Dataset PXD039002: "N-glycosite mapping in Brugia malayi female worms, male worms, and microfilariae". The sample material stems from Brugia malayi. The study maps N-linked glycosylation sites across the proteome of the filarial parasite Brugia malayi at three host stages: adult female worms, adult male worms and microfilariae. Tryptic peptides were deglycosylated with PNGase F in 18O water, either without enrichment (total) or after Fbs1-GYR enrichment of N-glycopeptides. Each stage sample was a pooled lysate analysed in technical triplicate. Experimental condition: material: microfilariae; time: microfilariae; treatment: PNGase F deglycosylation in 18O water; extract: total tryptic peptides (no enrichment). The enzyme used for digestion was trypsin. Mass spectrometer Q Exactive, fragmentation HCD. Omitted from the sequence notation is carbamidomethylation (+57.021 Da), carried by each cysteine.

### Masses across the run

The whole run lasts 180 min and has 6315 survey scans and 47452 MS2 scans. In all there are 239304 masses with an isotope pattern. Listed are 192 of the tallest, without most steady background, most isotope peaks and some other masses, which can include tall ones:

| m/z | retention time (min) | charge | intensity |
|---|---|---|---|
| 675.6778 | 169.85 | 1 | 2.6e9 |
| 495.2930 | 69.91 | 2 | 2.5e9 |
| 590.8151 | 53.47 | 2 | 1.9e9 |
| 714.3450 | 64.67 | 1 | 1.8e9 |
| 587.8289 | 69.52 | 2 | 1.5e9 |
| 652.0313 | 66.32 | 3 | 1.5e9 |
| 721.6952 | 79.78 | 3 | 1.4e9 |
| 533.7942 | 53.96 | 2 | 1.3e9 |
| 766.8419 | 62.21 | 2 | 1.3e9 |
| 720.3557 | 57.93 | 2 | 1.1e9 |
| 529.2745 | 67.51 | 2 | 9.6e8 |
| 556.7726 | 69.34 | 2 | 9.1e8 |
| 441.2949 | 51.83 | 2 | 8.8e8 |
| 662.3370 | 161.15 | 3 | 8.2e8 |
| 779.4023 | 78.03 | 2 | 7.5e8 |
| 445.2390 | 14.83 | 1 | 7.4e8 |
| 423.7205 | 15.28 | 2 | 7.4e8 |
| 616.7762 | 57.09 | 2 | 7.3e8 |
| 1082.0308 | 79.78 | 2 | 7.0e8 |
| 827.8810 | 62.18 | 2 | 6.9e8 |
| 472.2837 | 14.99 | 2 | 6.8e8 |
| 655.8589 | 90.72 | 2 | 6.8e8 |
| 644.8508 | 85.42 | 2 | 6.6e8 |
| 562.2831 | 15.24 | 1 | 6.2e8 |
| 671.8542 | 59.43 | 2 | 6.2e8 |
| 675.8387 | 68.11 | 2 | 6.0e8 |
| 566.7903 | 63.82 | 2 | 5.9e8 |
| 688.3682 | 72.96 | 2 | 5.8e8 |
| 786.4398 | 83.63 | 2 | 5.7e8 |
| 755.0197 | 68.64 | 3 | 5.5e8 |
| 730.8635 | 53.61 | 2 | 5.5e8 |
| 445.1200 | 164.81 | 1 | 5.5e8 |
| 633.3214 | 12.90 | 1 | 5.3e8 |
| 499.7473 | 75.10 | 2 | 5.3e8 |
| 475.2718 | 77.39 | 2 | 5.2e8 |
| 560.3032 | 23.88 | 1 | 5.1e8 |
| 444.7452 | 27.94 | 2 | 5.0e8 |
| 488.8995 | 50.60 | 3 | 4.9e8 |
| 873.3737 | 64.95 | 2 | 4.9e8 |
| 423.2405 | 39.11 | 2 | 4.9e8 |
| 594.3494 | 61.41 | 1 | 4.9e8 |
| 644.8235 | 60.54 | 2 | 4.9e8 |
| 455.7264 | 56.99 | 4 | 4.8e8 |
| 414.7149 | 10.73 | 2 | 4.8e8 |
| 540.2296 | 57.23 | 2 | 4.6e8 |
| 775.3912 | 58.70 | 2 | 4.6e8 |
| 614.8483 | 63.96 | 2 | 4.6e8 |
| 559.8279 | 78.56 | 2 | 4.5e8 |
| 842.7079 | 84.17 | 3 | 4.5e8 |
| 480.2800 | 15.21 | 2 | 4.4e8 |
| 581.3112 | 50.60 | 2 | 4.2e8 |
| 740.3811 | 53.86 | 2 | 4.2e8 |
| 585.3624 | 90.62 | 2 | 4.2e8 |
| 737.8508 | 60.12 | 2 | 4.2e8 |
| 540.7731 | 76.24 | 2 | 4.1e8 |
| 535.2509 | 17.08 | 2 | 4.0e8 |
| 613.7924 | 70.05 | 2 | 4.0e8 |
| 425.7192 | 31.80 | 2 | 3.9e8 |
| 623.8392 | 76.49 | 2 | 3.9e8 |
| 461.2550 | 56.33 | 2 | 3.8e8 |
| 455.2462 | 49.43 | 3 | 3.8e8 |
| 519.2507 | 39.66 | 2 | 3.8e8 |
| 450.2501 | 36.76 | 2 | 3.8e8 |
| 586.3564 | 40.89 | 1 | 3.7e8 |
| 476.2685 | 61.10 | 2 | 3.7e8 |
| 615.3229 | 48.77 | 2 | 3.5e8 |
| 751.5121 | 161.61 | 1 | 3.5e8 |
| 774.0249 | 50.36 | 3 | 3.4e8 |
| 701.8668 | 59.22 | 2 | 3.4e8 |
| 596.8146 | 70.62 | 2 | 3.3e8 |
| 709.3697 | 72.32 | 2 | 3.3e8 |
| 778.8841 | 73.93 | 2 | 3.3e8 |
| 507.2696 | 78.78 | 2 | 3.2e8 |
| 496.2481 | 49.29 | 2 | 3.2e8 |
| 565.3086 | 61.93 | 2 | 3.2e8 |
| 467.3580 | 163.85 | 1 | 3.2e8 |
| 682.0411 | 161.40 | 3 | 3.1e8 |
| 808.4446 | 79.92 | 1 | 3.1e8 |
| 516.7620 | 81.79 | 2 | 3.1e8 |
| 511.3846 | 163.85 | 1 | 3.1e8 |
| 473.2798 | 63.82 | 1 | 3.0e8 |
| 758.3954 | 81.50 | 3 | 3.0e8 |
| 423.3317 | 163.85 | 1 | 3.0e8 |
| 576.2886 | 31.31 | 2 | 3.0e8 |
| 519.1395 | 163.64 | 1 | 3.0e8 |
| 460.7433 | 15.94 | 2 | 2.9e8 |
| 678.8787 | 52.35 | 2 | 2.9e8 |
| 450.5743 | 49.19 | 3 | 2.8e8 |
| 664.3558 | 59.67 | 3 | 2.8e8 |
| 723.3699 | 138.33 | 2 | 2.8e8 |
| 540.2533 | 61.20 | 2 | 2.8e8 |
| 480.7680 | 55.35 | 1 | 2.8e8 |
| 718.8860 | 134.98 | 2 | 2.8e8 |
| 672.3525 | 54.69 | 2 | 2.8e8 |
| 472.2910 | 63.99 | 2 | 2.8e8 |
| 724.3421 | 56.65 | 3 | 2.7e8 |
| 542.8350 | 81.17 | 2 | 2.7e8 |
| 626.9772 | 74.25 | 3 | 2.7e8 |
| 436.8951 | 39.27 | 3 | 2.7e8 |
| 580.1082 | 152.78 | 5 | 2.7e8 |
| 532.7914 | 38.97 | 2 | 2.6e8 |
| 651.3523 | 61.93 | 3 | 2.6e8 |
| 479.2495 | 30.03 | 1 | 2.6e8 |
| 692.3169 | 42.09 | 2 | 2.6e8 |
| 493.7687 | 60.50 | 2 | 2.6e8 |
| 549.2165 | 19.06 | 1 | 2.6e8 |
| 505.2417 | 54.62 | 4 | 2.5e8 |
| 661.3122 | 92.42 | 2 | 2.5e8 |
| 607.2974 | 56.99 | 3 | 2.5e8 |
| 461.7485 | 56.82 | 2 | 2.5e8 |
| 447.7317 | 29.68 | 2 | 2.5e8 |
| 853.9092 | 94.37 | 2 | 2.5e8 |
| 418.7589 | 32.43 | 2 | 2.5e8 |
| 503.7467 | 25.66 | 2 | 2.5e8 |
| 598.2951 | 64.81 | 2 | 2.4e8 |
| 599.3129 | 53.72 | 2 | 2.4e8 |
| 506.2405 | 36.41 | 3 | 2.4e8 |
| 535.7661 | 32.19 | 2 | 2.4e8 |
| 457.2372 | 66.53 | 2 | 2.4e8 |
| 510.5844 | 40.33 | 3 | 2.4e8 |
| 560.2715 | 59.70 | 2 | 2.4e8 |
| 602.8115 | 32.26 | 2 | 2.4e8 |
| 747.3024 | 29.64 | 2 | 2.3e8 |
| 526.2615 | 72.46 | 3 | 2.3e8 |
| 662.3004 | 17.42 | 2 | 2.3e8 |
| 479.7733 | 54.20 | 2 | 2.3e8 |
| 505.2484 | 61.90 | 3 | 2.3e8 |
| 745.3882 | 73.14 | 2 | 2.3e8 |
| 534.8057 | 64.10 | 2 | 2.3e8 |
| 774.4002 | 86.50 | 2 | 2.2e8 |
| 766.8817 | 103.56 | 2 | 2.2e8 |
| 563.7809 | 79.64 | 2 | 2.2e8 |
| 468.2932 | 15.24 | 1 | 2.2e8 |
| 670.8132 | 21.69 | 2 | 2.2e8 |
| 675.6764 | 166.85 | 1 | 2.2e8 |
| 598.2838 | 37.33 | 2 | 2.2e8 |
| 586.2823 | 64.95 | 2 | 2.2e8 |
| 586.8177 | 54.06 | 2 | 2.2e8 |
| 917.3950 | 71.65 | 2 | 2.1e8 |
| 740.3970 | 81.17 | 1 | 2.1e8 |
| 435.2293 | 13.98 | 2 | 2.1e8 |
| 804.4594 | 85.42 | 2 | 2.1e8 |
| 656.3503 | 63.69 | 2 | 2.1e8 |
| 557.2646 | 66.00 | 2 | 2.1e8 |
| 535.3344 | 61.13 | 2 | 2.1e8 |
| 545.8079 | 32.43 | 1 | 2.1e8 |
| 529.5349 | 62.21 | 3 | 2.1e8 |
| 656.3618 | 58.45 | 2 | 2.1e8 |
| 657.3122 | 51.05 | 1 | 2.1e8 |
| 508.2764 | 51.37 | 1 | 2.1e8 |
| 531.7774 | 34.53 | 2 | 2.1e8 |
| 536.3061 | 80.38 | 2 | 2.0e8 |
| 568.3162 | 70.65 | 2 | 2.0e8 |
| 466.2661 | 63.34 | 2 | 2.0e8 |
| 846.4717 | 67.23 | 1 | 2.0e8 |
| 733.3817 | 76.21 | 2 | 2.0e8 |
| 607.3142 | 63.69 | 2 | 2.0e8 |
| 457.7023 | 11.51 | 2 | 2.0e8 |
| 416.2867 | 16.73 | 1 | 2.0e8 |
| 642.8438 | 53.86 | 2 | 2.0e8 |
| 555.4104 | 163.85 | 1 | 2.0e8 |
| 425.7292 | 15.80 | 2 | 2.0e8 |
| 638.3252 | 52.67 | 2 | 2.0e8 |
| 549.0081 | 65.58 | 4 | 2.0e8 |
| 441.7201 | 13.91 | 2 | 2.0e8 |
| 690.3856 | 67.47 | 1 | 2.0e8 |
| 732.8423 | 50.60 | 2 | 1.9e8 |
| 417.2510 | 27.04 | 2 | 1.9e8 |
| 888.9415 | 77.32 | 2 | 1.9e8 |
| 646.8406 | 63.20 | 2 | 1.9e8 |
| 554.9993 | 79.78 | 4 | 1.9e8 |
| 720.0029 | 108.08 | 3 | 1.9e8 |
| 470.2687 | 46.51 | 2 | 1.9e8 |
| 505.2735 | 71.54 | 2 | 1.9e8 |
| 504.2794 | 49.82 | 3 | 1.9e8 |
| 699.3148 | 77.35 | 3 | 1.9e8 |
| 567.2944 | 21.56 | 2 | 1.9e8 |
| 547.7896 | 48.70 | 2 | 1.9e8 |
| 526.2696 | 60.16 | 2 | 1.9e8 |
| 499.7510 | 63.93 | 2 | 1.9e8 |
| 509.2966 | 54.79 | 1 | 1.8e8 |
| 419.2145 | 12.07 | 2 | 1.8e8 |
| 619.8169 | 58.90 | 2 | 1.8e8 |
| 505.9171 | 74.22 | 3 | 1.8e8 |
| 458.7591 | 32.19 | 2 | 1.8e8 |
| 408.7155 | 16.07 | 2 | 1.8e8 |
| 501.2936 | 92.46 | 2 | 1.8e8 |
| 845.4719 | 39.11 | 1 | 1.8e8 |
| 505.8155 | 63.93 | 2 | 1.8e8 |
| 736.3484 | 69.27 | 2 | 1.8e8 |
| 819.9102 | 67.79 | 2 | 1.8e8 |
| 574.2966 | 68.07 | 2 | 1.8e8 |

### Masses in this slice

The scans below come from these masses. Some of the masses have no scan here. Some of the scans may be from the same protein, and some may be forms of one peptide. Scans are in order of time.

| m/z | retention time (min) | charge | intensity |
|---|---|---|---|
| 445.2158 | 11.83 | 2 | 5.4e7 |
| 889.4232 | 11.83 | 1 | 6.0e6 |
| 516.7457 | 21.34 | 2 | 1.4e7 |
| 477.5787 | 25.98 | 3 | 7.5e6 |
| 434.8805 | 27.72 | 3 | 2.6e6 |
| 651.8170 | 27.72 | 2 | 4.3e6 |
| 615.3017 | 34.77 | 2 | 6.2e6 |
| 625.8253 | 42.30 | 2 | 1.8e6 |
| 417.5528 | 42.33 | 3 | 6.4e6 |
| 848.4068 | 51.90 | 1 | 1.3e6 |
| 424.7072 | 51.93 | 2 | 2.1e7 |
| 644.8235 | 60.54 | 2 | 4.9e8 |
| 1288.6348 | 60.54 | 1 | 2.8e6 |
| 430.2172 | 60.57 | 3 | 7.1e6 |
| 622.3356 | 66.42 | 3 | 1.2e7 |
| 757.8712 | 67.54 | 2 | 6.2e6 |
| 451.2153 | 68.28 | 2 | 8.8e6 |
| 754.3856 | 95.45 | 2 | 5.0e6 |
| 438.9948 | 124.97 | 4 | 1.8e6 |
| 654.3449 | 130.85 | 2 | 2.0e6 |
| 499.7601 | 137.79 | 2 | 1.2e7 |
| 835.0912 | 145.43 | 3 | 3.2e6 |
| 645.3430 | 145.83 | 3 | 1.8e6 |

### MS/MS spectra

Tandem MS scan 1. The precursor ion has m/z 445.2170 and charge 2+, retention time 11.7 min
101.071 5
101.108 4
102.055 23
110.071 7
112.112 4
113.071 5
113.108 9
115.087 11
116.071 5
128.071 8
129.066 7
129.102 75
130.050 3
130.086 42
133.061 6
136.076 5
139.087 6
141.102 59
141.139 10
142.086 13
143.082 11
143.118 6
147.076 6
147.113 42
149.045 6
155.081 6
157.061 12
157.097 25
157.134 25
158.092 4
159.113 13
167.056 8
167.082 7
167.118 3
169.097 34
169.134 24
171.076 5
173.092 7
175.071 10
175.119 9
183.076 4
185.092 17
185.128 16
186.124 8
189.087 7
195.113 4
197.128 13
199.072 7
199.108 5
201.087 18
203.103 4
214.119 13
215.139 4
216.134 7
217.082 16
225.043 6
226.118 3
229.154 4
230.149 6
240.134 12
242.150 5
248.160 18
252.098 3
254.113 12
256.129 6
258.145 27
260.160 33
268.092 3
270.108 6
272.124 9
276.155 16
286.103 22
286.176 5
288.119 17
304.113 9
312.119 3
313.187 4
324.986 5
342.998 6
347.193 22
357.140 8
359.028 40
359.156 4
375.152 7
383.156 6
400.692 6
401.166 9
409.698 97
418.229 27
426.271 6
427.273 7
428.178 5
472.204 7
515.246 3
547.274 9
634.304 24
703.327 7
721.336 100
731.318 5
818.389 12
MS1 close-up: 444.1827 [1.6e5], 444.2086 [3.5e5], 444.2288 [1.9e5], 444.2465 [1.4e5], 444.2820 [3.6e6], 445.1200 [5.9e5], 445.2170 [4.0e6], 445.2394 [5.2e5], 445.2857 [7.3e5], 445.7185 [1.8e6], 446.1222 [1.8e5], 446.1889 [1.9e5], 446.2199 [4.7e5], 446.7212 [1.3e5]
Rank 1: APSSEAAEK - 0.99
Peak annotations: 721.336 [y7]; 409.698 [y8++]; 129.102 [y1-H2O]; 141.102 [a2]; 147.113 [y1]; 130.086 [y1-NH3]; 169.097 [b2]; 258.145 [y2-H2O]; 418.229 [y4]; 634.304 [y6]; 102.055 [immonium E]; 347.193 [y3]; 286.103 [internal SSE-H2O]; 288.119 [internal SEA]; 276.155 [y2]; 254.113 [internal PSS-H2O]; 818.389 [y8]; 304.113 [internal SSE]; 272.124 [internal PSS]; 401.166 [internal PSSE]; 547.274 [y5]; 703.327 [y7-H2O]; 375.152 [internal SSEA]; 472.204 [b5]; 400.692 [y8-H2O++]; 256.129 [b3]; 270.108 [internal SEA-H2O]; 359.156 [internal SEAA]; 101.108 [immonium K]

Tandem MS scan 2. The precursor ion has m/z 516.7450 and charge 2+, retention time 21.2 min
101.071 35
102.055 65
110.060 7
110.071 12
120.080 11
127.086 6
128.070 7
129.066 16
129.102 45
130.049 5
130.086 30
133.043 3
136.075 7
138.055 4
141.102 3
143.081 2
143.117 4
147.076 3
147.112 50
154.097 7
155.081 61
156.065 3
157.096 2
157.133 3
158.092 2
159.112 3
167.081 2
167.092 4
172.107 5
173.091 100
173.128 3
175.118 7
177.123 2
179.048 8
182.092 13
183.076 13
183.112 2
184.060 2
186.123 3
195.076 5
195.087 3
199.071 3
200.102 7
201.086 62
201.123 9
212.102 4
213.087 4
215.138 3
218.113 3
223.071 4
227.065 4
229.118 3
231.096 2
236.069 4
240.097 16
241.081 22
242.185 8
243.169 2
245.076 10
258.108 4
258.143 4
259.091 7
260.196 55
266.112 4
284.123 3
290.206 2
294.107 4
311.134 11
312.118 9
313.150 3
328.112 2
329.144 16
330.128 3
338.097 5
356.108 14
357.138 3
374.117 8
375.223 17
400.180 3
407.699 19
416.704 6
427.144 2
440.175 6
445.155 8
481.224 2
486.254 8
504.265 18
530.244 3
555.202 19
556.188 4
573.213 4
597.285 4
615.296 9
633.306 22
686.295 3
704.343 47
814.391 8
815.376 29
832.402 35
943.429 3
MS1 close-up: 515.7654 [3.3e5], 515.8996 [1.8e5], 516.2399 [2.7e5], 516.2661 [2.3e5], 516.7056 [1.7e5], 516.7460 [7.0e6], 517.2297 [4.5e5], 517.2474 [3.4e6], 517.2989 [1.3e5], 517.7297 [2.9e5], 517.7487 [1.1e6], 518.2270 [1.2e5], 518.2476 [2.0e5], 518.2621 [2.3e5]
Rank 1: AEQAEEDLK - 0.99
Peak annotations: 173.091 [a2]; 102.055 [immonium E]; 201.086 [b2]; 260.196 [y2]; 147.112 [y1]; 704.343 [y6]; 129.102 [y1-H2O]; 101.071 [immonium Q]; 832.402 [y7]; 130.086 [y1-NH3]; 815.376 [y7-NH3]; 241.081 [internal EE-H2O]; 633.306 [y5]; 407.699 [y7-H2O++]; 504.265 [y4]; 375.223 [y3]; 240.097 [internal EQ-H2O]; 329.144 [b3]; 356.108 [internal EED-H2O]; 183.076 [b2-H2O]; 311.134 [b3-H2O]; 245.076 [internal ED]; 312.118 [b3-NH3]; 201.123 [internal DL-CO]; 615.296 [y5-H2O]; 814.391 [y7-H2O]; 242.185 [y2-H2O]; 445.155 [internal AEED]; 486.254 [y4-H2O]; 374.117 [internal EED]; 200.102 [internal QA]; 259.091 [internal EE]; 416.704 [y7++]; 172.107 [internal QA-CO]; 258.108 [internal EQ]; 227.065 [internal ED-H2O]; 400.180 [b4]; 330.128 [internal AEE]; 943.429 [y8-H2O]; 229.118 [internal DL]; 243.169 [y2-NH3]; 481.224 [y8++]; 231.096 [internal EE-CO]

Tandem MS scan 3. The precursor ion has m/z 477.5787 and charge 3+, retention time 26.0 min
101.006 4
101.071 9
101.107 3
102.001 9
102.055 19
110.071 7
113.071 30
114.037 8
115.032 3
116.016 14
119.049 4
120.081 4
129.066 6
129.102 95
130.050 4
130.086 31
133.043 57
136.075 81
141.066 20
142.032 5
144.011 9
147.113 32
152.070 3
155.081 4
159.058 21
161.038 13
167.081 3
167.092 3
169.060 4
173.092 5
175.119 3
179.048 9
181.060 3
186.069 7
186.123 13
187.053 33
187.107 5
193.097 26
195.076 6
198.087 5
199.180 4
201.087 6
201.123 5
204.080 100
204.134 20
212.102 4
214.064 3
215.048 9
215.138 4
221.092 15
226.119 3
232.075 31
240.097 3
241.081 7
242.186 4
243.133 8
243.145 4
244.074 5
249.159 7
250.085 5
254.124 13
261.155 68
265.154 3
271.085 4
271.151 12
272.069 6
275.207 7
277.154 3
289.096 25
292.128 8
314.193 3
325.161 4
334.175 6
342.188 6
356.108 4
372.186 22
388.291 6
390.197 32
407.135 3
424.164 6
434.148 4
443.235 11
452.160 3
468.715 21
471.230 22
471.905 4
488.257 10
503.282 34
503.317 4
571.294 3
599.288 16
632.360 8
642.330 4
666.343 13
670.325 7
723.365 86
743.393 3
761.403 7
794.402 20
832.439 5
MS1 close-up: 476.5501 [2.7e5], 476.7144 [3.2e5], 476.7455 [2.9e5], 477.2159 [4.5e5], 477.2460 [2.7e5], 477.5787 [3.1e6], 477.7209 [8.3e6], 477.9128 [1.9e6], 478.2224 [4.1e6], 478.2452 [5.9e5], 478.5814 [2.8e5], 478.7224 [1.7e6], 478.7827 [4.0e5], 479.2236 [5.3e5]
Rank 1: NRAEQAEEDLKK - 0.90
Peak annotations: 129.102 [y1-H2O]; 147.113 [y1]; 130.086 [y1-NH3]; 471.230 [b4]; 102.055 [immonium E]; 599.288 [b5]; 254.124 [b2-NH3]; 271.151 [b2]; 443.235 [a4]; 101.071 [immonium Q]; 632.360 [y5]; 761.403 [y6]; 670.325 [b6]; 275.207 [y2]; 342.188 [b3]; 388.291 [y3]; 832.439 [y7]; 642.330 [a6]; 325.161 [b3-NH3]; 503.317 [y4]; 471.905 [p-NH3+++]; 101.107 [immonium K]; 314.193 [a3]; 571.294 [a5]; 743.393 [y6-H2O]

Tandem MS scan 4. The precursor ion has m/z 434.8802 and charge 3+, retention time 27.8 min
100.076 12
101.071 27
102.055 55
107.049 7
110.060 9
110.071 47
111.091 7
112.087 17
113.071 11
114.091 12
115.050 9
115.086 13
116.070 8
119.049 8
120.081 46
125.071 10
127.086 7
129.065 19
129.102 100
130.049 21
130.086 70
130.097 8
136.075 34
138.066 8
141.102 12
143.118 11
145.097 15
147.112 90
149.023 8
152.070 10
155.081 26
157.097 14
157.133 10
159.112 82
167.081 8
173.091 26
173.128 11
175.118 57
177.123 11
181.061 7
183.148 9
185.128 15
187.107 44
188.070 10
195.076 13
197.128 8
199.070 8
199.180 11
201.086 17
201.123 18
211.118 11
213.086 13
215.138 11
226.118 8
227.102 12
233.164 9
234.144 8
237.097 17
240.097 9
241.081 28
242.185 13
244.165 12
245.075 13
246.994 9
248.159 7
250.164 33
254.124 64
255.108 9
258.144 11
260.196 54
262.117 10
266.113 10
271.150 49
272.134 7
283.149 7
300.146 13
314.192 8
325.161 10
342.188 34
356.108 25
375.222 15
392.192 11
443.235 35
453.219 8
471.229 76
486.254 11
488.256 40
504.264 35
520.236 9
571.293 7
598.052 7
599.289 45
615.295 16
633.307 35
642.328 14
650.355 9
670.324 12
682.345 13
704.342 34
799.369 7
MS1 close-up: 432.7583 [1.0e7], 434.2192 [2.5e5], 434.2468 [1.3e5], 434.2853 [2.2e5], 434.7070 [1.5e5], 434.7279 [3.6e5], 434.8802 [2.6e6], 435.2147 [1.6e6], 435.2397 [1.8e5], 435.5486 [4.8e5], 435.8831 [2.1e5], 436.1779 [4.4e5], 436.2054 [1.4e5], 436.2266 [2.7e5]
Compared with scan 3, the neutral mass is about 128.10 Da lighter. Recurring here: scan 3's b2, b3, b4, b5, b6 and y1. Moved by the same mass: that scan's y3 to 260.196 (y2 here), y4 to 375.222 (y3 here), y5 to 504.264 (y4 here), y6 to 633.307 (y5 here), y7 to 704.342 (y6 here).
Rank 1: NRAEQAEEDLK - 0.99
Peak annotations: 129.102 [y1-H2O]; 147.112 [y1]; 471.229 [b4]; 130.086 [y1-NH3]; 254.124 [b2-NH3]; 102.055 [immonium E]; 260.196 [y2]; 271.150 [b2]; 599.289 [b5]; 504.264 [y4]; 443.235 [a4]; 633.307 [y5]; 704.342 [y6]; 342.188 [b3]; 101.071 [immonium Q]; 112.087 [immonium R-NH3]; 615.295 [y5-H2O]; 375.222 [y3]; 642.328 [a6]; 242.185 [y2-H2O]; 300.146 [b5++]; 670.324 [b6]; 486.254 [y4-H2O]; 325.161 [b3-NH3]; 453.219 [b4-H2O]; 314.192 [a3]; 799.369 [b7]; 571.293 [a5]

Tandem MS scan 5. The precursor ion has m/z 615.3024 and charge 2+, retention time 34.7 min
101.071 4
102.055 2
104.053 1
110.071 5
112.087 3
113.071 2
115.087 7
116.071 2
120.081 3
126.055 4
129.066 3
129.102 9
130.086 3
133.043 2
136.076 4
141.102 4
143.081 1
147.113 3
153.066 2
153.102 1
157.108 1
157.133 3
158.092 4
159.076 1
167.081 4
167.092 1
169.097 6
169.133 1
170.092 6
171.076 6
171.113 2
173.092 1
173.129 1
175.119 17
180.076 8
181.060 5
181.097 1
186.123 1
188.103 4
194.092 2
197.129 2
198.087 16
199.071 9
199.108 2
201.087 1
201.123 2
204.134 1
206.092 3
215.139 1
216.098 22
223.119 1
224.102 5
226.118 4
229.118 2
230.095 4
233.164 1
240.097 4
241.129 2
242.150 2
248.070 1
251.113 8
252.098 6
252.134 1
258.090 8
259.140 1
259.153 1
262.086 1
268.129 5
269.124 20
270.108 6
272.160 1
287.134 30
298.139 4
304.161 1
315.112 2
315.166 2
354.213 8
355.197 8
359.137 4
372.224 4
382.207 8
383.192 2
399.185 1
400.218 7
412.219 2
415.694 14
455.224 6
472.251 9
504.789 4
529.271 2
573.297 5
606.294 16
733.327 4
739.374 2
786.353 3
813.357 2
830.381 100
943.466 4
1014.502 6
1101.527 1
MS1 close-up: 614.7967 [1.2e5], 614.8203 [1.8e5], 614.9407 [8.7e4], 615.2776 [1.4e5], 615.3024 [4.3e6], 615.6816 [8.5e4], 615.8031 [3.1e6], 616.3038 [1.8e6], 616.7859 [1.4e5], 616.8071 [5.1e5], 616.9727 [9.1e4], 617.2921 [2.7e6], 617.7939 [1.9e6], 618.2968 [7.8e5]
Rank 1: QSAIPCTPAER - 0.99
Peak annotations: 830.381 [y7]; 287.134 [b3]; 216.098 [b2]; 269.124 [b3-H2O]; 175.119 [y1]; 606.294 [p-H2O++]; 198.087 [b2-H2O]; 415.694 [y7++]; 472.251 [y4]; 199.071 [b2-NH3]; 258.090 [internal PC]; 382.207 [b4-H2O]; 400.218 [b4]; 455.224 [y4-NH3]; 270.108 [b3-NH3]; 169.097 [internal PA]; 1014.502 [y9]; 573.297 [y5]; 230.095 [internal PC-CO]; 943.466 [y8]; 733.327 [y6]; 101.071 [a1]; 359.137 [internal PCT]; 188.103 [a2]; 298.139 [internal PAE]; 372.224 [a4]; 158.092 [y1-NH3]; 141.102 [internal PA-CO]; 112.087 [immonium R-NH3]; 133.043 [immonium C(cam)]; 383.192 [b4-NH3]; 102.055 [immonium E]; 171.113 [internal TP-CO]; 199.108 [internal TP]; 813.357 [y7-NH3]; 201.087 [internal AE]; 259.140 [a3]; 304.161 [y2]; 157.108 [y1-H2O]; 399.185 [internal TPAE]; 181.097 [internal TP-H2O]; 159.076 [internal SA]; 173.092 [internal AE-CO]; 272.160 [internal SAI]; 262.086 [internal CT]; 1101.527 [y10]

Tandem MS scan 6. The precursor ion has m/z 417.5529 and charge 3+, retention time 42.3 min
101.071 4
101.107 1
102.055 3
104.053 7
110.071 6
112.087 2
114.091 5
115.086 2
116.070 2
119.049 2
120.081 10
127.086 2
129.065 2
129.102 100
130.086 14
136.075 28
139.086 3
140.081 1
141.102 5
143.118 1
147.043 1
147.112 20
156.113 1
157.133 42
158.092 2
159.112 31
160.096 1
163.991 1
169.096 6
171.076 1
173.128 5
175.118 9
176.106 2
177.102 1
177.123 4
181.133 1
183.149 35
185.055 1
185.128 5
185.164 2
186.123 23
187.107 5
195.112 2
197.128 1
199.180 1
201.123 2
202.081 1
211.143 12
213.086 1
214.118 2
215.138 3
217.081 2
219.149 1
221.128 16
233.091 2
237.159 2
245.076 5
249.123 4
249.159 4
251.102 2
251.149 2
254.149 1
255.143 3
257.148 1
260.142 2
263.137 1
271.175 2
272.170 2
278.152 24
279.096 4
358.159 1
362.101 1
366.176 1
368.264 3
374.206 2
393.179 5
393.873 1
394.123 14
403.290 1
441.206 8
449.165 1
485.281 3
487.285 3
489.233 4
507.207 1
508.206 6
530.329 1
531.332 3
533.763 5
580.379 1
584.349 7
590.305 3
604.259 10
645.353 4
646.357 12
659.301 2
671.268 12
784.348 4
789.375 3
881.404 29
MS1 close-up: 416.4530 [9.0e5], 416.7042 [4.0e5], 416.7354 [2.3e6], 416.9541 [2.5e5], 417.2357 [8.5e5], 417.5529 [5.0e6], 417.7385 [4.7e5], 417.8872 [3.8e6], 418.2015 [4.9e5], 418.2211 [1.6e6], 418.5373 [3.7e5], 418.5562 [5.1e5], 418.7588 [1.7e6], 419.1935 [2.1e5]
Rank 1: ALGKPIYDDMK - 0.99
Peak annotations: 129.102 [y1-H2O]; 157.133 [a2]; 881.404 [y7]; 136.075 [immonium Y]; 278.152 [y2]; 147.112 [y1]; 130.086 [y1-NH3]; 394.123 [internal YDD]; 671.268 [y5]; 604.259 [internal PIYDD]; 441.206 [y7++]; 104.053 [immonium M]; 508.206 [y4]; 185.128 [b2]; 393.179 [y3]; 533.763 [y9++]; 489.233 [internal PIYD]; 784.348 [y6]; 590.305 [y10++]; 260.142 [y2-H2O]; 374.206 [internal PIY]; 580.379 [b6]; 507.207 [internal IYDD]; 101.107 [immonium K]; 362.101 [internal DDM]; 393.873 [y10+++]

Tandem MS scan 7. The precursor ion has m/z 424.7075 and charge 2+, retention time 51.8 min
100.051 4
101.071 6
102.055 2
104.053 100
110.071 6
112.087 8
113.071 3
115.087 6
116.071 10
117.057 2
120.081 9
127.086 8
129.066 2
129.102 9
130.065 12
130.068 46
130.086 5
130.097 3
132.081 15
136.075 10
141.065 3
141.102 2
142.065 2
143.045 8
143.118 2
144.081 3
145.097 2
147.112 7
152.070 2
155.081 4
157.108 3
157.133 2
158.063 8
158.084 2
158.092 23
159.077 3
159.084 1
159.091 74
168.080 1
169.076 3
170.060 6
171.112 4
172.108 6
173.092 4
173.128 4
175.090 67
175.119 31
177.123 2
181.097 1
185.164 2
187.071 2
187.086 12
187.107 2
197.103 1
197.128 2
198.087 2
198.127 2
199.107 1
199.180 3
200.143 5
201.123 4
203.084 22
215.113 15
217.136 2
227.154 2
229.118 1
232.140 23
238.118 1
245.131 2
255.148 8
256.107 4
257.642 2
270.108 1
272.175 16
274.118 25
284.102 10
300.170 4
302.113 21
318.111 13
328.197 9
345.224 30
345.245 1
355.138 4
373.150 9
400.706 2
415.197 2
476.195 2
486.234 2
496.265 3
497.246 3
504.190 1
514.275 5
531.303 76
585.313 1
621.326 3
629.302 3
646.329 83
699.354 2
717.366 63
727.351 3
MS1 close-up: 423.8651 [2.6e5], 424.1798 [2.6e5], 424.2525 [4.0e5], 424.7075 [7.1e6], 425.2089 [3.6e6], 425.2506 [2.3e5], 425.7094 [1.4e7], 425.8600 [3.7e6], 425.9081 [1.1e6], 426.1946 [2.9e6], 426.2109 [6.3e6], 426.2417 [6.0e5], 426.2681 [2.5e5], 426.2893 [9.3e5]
Rank 1: MADWLGR - 0.99
Peak annotations: 104.053 [immonium M]; 646.329 [y5]; 531.303 [y4]; 159.091 [immonium W]; 175.090 [a2]; 717.366 [y6]; 175.119 [y1]; 345.224 [y3]; 274.118 [internal DW-CO]; 232.140 [y2]; 158.092 [y1-NH3]; 203.084 [b2]; 302.113 [internal DW]; 272.175 [internal WL-CO]; 215.113 [y2-NH3]; 318.111 [b3]; 328.197 [y3-NH3]; 373.150 [internal ADW]; 112.087 [immonium R-NH3]; 514.275 [y4-NH3]; 300.170 [internal WL]; 171.112 [internal LG]; 629.302 [y5-NH3]; 159.077 [internal AD-CO]; 157.108 [y1-H2O]; 699.354 [y6-H2O]; 143.118 [internal LG-CO]; 187.071 [internal AD]; 476.195 [a4]; 257.642 [y4-NH3++]; 486.234 [internal ADWL]; 415.197 [internal DWL]; 504.190 [b4]

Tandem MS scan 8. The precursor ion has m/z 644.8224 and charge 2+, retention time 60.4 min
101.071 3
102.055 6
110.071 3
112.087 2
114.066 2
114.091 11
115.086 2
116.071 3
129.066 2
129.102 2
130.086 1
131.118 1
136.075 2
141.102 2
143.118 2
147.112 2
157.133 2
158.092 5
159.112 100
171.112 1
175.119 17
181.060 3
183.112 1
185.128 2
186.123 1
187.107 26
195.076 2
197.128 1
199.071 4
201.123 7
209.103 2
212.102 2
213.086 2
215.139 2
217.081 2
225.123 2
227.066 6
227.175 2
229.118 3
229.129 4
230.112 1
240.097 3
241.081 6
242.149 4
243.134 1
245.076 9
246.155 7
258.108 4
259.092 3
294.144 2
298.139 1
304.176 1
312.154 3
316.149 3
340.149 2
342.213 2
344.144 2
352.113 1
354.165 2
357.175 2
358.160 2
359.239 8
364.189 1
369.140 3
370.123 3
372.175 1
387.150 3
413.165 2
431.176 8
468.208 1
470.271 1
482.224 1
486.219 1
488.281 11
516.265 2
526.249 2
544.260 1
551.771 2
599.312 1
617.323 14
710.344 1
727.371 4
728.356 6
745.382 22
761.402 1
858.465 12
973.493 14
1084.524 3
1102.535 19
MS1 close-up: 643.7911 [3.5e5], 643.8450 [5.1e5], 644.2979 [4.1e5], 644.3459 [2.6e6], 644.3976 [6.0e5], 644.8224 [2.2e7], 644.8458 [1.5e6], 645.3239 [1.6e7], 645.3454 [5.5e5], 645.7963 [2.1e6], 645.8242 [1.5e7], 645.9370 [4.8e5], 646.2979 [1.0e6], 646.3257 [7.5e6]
Rank 1: SVEDIQEELAR - 0.99
Peak annotations: 159.112 [a2]; 187.107 [b2]; 745.382 [y6]; 1102.535 [y9]; 175.119 [y1]; 973.493 [y8]; 617.323 [y5]; 858.465 [y7]; 488.281 [y4]; 245.076 [internal ED]; 359.239 [y3]; 431.176 [b4]; 246.155 [y2]; 201.123 [internal VE-CO]; 102.055 [immonium E]; 728.356 [y6-NH3]; 241.081 [internal EE-H2O]; 227.066 [internal ED-H2O]; 158.092 [y1-NH3]; 229.129 [y2-NH3]; 258.108 [internal QE]; 727.371 [y6-H2O]; 242.149 [internal IQ]; 316.149 [b3]; 229.118 [internal VE]; 387.150 [internal QEE]; 101.071 [immonium Q]; 369.140 [internal QEE-H2O]; 259.092 [internal EE]; 240.097 [internal QE-H2O]; 1084.524 [y9-H2O]; 217.081 [internal ED-CO]; 185.128 [internal LA]; 340.149 [internal EDI-H2O]; 215.139 [internal EL-CO]; 516.265 [a5]; 112.087 [immonium R-NH3]; 526.249 [b5-H2O]; 357.175 [internal DIQ]; 344.144 [internal VED]; 354.165 [internal EEL-H2O]; 157.133 [internal LA-CO]; 225.123 [internal EL-H2O]; 358.160 [internal EDI]; 551.771 [y9++]; 413.165 [b4-H2O]; 342.213 [y3-NH3]; 599.312 [y5-H2O]; 243.134 [internal EL]; 544.260 [b5]; 486.219 [internal EDIQ]; 298.139 [b3-H2O]; 364.189 [y6-H2O++]; 470.271 [y4-H2O]; 230.112 [internal QE-CO]; 372.175 [internal EEL]

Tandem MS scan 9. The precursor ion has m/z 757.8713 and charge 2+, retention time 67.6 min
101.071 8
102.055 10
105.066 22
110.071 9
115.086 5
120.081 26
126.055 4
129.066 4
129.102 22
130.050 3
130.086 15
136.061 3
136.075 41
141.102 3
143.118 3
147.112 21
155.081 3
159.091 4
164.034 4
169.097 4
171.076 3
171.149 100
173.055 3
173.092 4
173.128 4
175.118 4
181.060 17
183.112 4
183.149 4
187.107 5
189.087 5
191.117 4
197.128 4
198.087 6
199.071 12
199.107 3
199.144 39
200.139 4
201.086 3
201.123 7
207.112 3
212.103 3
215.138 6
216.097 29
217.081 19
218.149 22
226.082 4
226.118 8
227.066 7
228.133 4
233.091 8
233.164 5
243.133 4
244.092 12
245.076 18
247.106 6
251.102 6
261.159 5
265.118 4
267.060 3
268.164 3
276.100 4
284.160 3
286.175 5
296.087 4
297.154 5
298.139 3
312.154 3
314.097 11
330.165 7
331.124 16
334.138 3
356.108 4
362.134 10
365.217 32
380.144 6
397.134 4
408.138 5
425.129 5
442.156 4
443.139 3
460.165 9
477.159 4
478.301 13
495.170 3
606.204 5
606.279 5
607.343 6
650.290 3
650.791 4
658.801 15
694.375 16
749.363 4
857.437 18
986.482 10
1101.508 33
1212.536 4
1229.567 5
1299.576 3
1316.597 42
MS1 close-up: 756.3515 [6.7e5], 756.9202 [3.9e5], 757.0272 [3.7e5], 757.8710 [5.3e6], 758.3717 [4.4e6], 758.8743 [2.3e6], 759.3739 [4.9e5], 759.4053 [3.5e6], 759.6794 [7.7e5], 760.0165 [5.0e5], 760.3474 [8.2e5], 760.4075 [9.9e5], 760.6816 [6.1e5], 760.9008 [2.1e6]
Rank 1: VVSQDEYSEIFAK - 0.99
Peak annotations: 171.149 [a2]; 1316.597 [y11]; 136.075 [immonium Y]; 199.144 [b2]; 1101.508 [y9]; 365.217 [y3]; 216.097 [internal SQ]; 120.081 [immonium F]; 218.149 [y2]; 129.102 [y1-H2O]; 147.112 [y1]; 217.081 [internal SE]; 245.076 [internal DE]; 857.437 [y7]; 331.124 [internal SQD]; 694.375 [y6]; 658.801 [y11++]; 130.086 [y1-NH3]; 478.301 [y4]; 199.071 [internal SE-H2O]; 244.092 [internal QD]; 986.482 [y8]; 102.055 [immonium E]; 362.134 [internal EYS-H2O]; 460.165 [internal SQDE]; 233.091 [internal YS-H2O]; 101.071 [immonium Q]; 330.165 [internal SEI]; 227.066 [internal DE-H2O]; 201.123 [y2-NH3]; 380.144 [internal EYS]; 215.138 [internal EI-CO]; 251.102 [internal YS]; 198.087 [internal SQ-H2O]; 607.343 [y5]; 408.138 [internal DEY]; 261.159 [internal IF]; 1229.567 [y10]; 286.175 [b3]; 233.164 [internal IF-CO]; 187.107 [internal VS]; 606.279 [y10-H2O++]; 189.087 [internal SE-CO]; 200.139 [y2-H2O]; 169.097 [internal VS-H2O]; 243.133 [internal EI]; 650.791 [y11-NH3++ iso1]; 749.363 [p-NH3++]; 1212.536 [y10-NH3]; 650.290 [y11-NH3++]; 1299.576 [y11-NH3]; 495.170 [internal DEYS]; 312.154 [internal SEI-H2O]; 268.164 [b3-H2O]

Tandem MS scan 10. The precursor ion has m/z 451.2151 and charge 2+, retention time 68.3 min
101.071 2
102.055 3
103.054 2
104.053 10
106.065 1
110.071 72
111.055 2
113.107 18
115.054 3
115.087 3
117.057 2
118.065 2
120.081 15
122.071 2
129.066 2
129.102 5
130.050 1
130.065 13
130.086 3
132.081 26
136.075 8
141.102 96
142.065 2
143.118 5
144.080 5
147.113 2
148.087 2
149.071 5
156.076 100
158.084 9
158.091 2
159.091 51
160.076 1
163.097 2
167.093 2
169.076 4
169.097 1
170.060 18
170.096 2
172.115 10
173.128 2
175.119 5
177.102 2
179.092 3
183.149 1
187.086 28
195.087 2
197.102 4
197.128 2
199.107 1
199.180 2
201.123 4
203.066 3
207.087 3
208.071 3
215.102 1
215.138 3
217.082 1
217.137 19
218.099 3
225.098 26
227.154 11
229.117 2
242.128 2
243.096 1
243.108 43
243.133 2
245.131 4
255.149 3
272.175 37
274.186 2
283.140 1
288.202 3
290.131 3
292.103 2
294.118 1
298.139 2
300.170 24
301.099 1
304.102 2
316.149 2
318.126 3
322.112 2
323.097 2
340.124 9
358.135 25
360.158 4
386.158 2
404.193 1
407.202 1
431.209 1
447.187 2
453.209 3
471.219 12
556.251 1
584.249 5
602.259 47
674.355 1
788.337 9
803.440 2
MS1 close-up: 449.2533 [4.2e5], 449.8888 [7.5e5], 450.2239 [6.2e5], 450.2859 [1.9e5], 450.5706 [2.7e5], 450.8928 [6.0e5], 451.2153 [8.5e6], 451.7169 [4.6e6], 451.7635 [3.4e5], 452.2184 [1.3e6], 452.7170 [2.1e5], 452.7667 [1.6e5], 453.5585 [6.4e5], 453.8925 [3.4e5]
Rank 1: LWMIDSH - 0.99
Peak annotations: 156.076 [y1]; 110.071 [immonium H]; 159.091 [immonium W]; 602.259 [y5]; 243.108 [y2]; 272.175 [a2]; 225.098 [y2-H2O]; 358.135 [y3]; 300.170 [b2]; 217.137 [internal MI-CO]; 471.219 [y4]; 104.053 [immonium M]; 788.337 [y6]; 340.124 [y3-H2O]; 584.249 [y5-H2O]; 201.123 [internal ID-CO]; 245.131 [internal MI]; 360.158 [internal MID]; 453.209 [y4-H2O]; 290.131 [internal WM-CO]; 318.126 [internal WM]; 203.066 [internal DS]; 229.117 [internal ID]; 316.149 [internal IDS]; 447.187 [internal MIDS]; 298.139 [internal IDS-H2O]; 431.209 [b3]

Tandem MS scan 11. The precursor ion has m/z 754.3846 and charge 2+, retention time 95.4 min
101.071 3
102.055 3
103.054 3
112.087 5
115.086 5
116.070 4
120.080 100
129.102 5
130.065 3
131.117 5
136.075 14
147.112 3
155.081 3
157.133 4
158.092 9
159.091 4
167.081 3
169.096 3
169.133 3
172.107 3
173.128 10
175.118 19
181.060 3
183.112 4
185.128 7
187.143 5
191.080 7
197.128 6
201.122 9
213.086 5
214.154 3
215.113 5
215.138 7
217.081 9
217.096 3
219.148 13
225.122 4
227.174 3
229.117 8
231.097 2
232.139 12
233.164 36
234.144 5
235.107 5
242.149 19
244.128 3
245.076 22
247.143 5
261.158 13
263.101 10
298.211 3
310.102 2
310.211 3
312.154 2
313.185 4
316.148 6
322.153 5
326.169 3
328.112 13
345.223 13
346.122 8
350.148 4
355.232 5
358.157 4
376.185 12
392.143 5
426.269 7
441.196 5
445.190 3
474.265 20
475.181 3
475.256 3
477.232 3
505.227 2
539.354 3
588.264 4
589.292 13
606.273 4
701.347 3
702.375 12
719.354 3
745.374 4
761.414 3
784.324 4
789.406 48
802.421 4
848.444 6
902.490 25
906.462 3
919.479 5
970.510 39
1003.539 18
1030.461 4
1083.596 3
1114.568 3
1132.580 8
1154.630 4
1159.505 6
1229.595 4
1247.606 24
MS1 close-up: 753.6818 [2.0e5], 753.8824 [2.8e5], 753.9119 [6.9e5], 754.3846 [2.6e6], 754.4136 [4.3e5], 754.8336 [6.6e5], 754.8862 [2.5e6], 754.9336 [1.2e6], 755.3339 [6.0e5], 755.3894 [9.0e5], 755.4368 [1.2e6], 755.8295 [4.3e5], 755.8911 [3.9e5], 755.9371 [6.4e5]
Rank 1: LFDETLSLDEIGR - 0.99
Peak annotations: 120.080 [immonium F]; 789.406 [y7]; 233.164 [a2]; 902.490 [y8]; 1247.606 [y11]; 245.076 [internal DE]; 474.265 [y4]; 175.118 [y1]; 1003.539 [y9]; 261.158 [b2]; 589.292 [y5]; 345.223 [y3]; 328.112 [internal DET-H2O]; 232.139 [y2]; 702.375 [y6]; 376.185 [b3]; 173.128 [internal LS-CO]; 263.101 [internal FD]; 201.122 [internal LS]; 158.092 [y1-NH3]; 217.081 [internal DE-CO]; 1132.580 [y10]; 346.122 [internal DET]; 229.117 [internal LD]; 215.138 [internal TL]; 316.148 [internal SLD]; 197.128 [internal TL-H2O]; 235.107 [internal FD-CO]; 919.479 [b8]; 112.087 [immonium R-NH3]; 187.143 [internal TL-CO]; 215.113 [y2-NH3]; 213.086 [internal ET-H2O]; 392.143 [internal FDE]; 588.264 [b5-H2O]; 606.273 [b5]; 183.112 [internal LS-H2O]; 745.374 [p-H2O++]; 358.157 [internal LDE]; 1229.595 [y11-H2O]; 719.354 [b6]; 445.190 [internal SLDE]; 102.055 [immonium E]; 1114.568 [y10-H2O]; 701.347 [b6-H2O]; 477.232 [a4]; 231.097 [internal ET]; 505.227 [b4]

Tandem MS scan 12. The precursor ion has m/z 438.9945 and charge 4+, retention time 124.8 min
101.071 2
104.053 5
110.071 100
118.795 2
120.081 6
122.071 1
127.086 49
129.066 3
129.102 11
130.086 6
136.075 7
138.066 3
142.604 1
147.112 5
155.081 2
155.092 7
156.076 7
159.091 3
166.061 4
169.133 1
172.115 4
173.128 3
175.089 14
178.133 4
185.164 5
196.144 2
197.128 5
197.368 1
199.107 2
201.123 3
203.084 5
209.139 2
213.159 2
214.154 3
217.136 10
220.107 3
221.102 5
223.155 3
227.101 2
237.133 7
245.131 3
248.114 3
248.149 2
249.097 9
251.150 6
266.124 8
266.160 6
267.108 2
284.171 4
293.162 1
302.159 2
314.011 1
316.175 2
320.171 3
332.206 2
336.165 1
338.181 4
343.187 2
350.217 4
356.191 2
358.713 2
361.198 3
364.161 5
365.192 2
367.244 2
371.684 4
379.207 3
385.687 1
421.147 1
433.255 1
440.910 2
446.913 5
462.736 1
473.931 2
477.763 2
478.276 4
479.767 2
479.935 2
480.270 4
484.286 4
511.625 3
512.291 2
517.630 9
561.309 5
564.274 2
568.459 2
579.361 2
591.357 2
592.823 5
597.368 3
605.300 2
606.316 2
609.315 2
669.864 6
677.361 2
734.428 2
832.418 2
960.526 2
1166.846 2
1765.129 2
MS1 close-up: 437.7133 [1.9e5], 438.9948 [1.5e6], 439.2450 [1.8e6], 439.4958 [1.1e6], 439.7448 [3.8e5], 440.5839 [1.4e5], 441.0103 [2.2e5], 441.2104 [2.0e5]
Rank 1: AMLVHQIPEHISLHK - 0.98
Peak annotations: 110.071 [immonium H]; 175.089 [a2]; 129.102 [y1-H2O]; 517.630 [y13+++]; 130.086 [y1-NH3]; 669.864 [y11++]; 266.160 [y2-H2O]; 446.913 [y11+++]; 104.053 [immonium M]; 592.823 [y10-NH3++]; 147.112 [y1]; 561.309 [y14+++]; 364.161 [internal PEH]; 203.084 [b2]; 284.171 [y2]; 350.217 [internal LVH]; 338.181 [internal HIS]; 478.276 [internal LVHQ]; 484.286 [y4]; 597.368 [y5]; 379.207 [internal HQI]; 320.171 [internal HIS-H2O]; 365.192 [internal VHQ]; 960.526 [y8]; 734.428 [y6]; 479.935 [y12+++]; 101.071 [immonium Q]; 564.274 [internal PEHIS]; 677.361 [internal PEHISL]; 579.361 [y5-H2O]; 358.713 [y6-H2O++]

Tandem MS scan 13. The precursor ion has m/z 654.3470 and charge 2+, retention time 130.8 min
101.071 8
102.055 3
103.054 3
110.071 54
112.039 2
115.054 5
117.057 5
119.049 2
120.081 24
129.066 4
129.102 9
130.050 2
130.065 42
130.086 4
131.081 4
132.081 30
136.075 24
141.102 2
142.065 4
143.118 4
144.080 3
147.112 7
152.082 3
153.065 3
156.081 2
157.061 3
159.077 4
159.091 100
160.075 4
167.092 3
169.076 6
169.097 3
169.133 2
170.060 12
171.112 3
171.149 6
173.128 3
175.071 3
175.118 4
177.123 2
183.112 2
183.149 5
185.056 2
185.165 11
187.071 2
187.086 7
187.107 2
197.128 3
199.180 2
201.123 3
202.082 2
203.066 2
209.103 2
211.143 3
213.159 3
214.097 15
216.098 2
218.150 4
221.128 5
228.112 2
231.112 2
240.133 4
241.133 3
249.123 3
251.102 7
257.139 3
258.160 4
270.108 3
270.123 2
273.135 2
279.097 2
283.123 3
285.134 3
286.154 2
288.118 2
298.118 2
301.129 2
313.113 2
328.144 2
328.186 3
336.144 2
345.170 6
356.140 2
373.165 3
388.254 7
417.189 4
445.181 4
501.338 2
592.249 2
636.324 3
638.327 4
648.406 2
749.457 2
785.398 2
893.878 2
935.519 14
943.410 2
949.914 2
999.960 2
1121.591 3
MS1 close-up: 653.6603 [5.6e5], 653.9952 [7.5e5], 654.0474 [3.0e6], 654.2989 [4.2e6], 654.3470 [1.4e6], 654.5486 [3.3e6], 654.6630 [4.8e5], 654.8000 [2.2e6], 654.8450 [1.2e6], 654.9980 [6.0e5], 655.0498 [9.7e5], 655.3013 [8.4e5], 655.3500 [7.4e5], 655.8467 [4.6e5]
Rank 1: WWGETFIGLAK - 0.90
Peak annotations: 159.091 [immonium W]; 120.081 [immonium F]; 935.519 [y9]; 129.102 [y1-H2O]; 147.112 [y1]; 388.254 [y4]; 345.170 [a2]; 130.086 [y1-NH3]; 218.150 [y2]; 102.055 [immonium E]; 201.123 [y2-NH3]; 270.108 [internal GET-H2O]; 373.165 [b2]; 1121.591 [y10]; 749.457 [y7]; 501.338 [y5]; 288.118 [internal GET]; 648.406 [y6]

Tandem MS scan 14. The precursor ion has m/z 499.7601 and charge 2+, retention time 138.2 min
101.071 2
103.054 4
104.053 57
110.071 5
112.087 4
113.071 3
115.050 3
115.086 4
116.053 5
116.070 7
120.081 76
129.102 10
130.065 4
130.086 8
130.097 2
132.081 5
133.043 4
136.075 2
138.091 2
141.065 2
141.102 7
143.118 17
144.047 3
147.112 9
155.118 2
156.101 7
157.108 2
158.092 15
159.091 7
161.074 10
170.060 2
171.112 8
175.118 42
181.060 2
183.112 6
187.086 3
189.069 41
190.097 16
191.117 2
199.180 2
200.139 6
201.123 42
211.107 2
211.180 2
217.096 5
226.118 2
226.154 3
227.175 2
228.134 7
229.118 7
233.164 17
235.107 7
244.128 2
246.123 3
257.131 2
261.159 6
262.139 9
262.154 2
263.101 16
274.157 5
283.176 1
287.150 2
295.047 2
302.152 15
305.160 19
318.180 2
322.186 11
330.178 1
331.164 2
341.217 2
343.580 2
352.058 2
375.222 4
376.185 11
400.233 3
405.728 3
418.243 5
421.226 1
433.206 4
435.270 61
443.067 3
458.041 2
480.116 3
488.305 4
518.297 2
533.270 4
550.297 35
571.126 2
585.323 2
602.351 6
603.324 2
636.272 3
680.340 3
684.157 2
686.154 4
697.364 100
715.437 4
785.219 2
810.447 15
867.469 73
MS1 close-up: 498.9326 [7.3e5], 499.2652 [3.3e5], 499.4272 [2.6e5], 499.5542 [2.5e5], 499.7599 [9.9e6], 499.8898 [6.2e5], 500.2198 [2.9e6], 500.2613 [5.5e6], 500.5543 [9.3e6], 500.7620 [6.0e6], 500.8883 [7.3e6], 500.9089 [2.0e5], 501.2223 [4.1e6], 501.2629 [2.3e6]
Rank 1: MGIFDLFR - 0.99
Peak annotations: 697.364 [y5]; 120.081 [immonium F]; 867.469 [y7]; 435.270 [y3]; 104.053 [immonium M]; 175.118 [y1]; 201.123 [internal DL-CO]; 189.069 [b2]; 550.297 [y4]; 305.160 [y2-NH3]; 143.118 [internal GI-CO]; 233.164 [internal IF-CO]; 263.101 [internal FD]; 810.447 [y6]; 302.152 [b3]; 158.092 [y1-NH3]; 376.185 [internal IFD]; 322.186 [y2]; 161.074 [a2]; 171.112 [internal GI]; 235.107 [internal FD-CO]; 229.118 [internal DL]; 261.159 [internal IF]; 418.243 [y3-NH3]; 274.157 [a3]; 112.087 [immonium R-NH3]; 433.206 [internal GIFD]; 533.270 [y4-NH3]; 680.340 [y5-NH3]; 405.728 [y6++]; 318.180 [internal GIF]; 157.108 [y1-H2O]

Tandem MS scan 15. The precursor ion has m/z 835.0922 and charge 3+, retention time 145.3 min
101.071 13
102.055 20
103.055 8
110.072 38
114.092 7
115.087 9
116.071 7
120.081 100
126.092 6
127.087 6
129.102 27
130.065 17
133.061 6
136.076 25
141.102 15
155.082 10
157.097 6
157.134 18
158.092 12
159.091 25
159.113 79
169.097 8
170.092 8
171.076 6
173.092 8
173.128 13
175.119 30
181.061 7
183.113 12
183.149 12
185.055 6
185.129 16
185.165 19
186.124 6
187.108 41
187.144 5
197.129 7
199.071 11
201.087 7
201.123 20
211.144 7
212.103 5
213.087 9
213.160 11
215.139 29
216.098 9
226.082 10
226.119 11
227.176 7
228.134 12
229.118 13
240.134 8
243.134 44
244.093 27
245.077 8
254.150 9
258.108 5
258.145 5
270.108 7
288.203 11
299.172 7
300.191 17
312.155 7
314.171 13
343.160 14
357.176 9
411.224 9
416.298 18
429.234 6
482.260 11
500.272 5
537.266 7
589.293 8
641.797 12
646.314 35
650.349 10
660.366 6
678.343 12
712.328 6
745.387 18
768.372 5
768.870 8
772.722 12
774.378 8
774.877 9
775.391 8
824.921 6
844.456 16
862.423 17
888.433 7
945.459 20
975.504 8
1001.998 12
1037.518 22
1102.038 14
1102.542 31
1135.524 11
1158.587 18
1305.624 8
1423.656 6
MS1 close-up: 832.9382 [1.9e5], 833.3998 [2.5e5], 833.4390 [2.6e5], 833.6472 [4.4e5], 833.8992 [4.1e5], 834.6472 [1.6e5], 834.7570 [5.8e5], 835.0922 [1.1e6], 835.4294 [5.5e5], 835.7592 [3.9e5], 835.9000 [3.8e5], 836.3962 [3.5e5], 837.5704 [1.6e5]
Rank 1: SVIEALNEVLESDQLSDEDKLR isolated at M+1 - 0.99
Peak annotations: 159.113 [a2]; 187.108 [b2]; 1102.542 [y19++ iso1]; 175.119 [y1]; 1037.518 [y18++]; 945.459 [y16++]; 102.055 [immonium E]; 1158.587 [y20++]; 416.298 [y3]; 300.191 [b3]; 862.423 [y7]; 343.160 [internal NEV]; 1102.038 [y19++]; 314.171 [internal IEA]; 101.071 [immonium Q]; 158.092 [y1-NH3]; 772.722 [y20+++]; 1001.998 [y17++]; 482.260 [b5-H2O]; 288.203 [y2]; 357.176 [internal LNE]; 774.877 [y13++ iso1]; 411.224 [b4-H2O]; 1305.624 [y11]; 169.097 [b2-H2O]; 775.391 [y6]; 774.378 [y13++]; 975.504 [y8]; 299.172 [internal ALN]; 888.433 [y15++]; 660.366 [y5]; 429.234 [b4]; 500.272 [b5]

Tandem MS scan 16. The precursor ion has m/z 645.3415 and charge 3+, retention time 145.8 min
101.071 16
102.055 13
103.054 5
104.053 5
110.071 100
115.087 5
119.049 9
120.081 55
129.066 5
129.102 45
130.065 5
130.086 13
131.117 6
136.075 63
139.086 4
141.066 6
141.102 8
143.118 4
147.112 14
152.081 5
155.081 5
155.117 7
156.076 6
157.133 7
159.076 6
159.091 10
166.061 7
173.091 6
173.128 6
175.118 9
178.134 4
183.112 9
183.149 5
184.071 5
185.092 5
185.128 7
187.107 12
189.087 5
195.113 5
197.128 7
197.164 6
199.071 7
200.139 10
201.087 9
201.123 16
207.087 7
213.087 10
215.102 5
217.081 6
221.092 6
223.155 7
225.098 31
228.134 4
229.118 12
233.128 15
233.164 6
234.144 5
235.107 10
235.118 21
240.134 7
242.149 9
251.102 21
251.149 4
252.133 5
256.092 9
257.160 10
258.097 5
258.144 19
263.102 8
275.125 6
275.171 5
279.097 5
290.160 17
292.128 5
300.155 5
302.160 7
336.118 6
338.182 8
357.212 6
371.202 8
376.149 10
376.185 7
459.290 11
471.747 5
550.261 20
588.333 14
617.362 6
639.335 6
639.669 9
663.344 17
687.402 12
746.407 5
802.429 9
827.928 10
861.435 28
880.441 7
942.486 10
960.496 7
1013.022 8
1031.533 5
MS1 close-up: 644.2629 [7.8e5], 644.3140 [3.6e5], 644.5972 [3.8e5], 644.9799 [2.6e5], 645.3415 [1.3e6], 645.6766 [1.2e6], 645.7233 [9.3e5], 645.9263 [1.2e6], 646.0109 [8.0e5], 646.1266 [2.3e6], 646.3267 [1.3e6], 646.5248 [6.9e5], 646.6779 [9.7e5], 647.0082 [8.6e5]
Rank 1: KLDFLEDLGTDVEALQK - 0.99
Peak annotations: 120.081 [immonium F]; 129.102 [y1-H2O]; 861.435 [b7]; 258.144 [y2-NH3]; 101.071 [immonium Q]; 147.112 [y1]; 588.333 [y5]; 130.086 [y1-NH3]; 102.055 [immonium E]; 687.402 [y6]; 459.290 [y4]; 257.160 [y2-H2O]; 942.486 [y9-H2O]; 802.429 [y7]; 639.669 [p-NH3+++]; 376.185 [internal LDF]; 960.496 [y9]; 639.335 [p-H2O+++]; 357.212 [b3]; 617.362 [b5]; 471.747 [y9-H2O++]; 746.407 [b6]; 300.155 [internal VEA]; 1031.533 [b9]; 275.171 [y2]

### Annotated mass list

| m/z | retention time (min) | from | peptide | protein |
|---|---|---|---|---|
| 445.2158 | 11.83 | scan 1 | APSSEAAEK | Bm4654, isoform b (A0A4E9F9L7) |
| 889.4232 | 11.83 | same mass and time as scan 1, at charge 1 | APSSEAAEK | Bm4654, isoform b (A0A4E9F9L7) |
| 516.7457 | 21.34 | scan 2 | AEQAEEDLK | Bm4654, isoform b (A0A4E9F9L7) |
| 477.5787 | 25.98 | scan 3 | NRAEQAEEDLKK | Bm4654, isoform b (A0A4E9F9L7) |
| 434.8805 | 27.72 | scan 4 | NRAEQAEEDLK | Bm4654, isoform b (A0A4E9F9L7) |
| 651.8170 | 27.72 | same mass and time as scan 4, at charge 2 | NRAEQAEEDLK | Bm4654, isoform b (A0A4E9F9L7) |
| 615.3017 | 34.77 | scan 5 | QSAIPCTPAER | Bma-ril-1 |
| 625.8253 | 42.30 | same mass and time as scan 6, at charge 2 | ALGKPIYDDMK | Bm4654, isoform b (A0A4E9F9L7) |
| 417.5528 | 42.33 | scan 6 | ALGKPIYDDMK | Bm4654, isoform b (A0A4E9F9L7) |
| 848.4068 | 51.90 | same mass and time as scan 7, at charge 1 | MADWLGR | Bm4654, isoform b (A0A4E9F9L7) |
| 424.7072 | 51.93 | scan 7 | MADWLGR | Bm4654, isoform b (A0A4E9F9L7) |
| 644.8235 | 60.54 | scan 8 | SVEDIQEELAR | Bm4654, isoform b (A0A4E9F9L7) |
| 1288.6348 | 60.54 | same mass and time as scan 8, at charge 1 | SVEDIQEELAR | Bm4654, isoform b (A0A4E9F9L7) |
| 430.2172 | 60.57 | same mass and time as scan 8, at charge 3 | SVEDIQEELAR | Bm4654, isoform b (A0A4E9F9L7) |
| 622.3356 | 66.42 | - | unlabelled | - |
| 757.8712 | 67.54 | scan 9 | VVSQDEYSEIFAK | bma-prp-39 |
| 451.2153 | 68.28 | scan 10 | LWMIDSH | Bm4654, isoform b (A0A4E9F9L7) |
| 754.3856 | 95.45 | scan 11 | LFDETLSLDEIGR | Bm4654, isoform b (A0A4E9F9L7) |
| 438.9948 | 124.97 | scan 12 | AMLVHQIPEHISLHK | Bma-ril-1 |
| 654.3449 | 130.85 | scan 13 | WWGETFIGLAK | Bma-ril-1 |
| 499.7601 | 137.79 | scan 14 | MGIFDLFR | Bm4654, isoform b (A0A4E9F9L7) |
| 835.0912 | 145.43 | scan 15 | SVIEALNEVLESDQLSDEDKLR isolated at M+1 | bma-prp-39 |
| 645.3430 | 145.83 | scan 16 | KLDFLEDLGTDVEALQK | bma-prp-39 |

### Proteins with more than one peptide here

- Scans 1, 2, 3, 4, 6, 7, 8, 10, 11 and 14: 10 peptides of Bm4654, isoform b (Bm8362, A0A4E9F9L7). These scans cover residues 10-18, 30-40, 78-84, 87-99, 123-129, 256-267, 294-301 and 502-512 of its 522 residues.
- Scans 5, 12 and 13: 3 peptides of Bm2904 (Bma-ril-1, A0A1P6BWS2). These scans cover residues 11-21, 39-49 and 90-104 of its 134 residues.
- Scans 9, 15 and 16: 3 peptides of Bm3562 (bma-prp-39, A0A0H5SKL7). These scans cover residues 240-252, 555-576 and 581-597 of its 731 residues.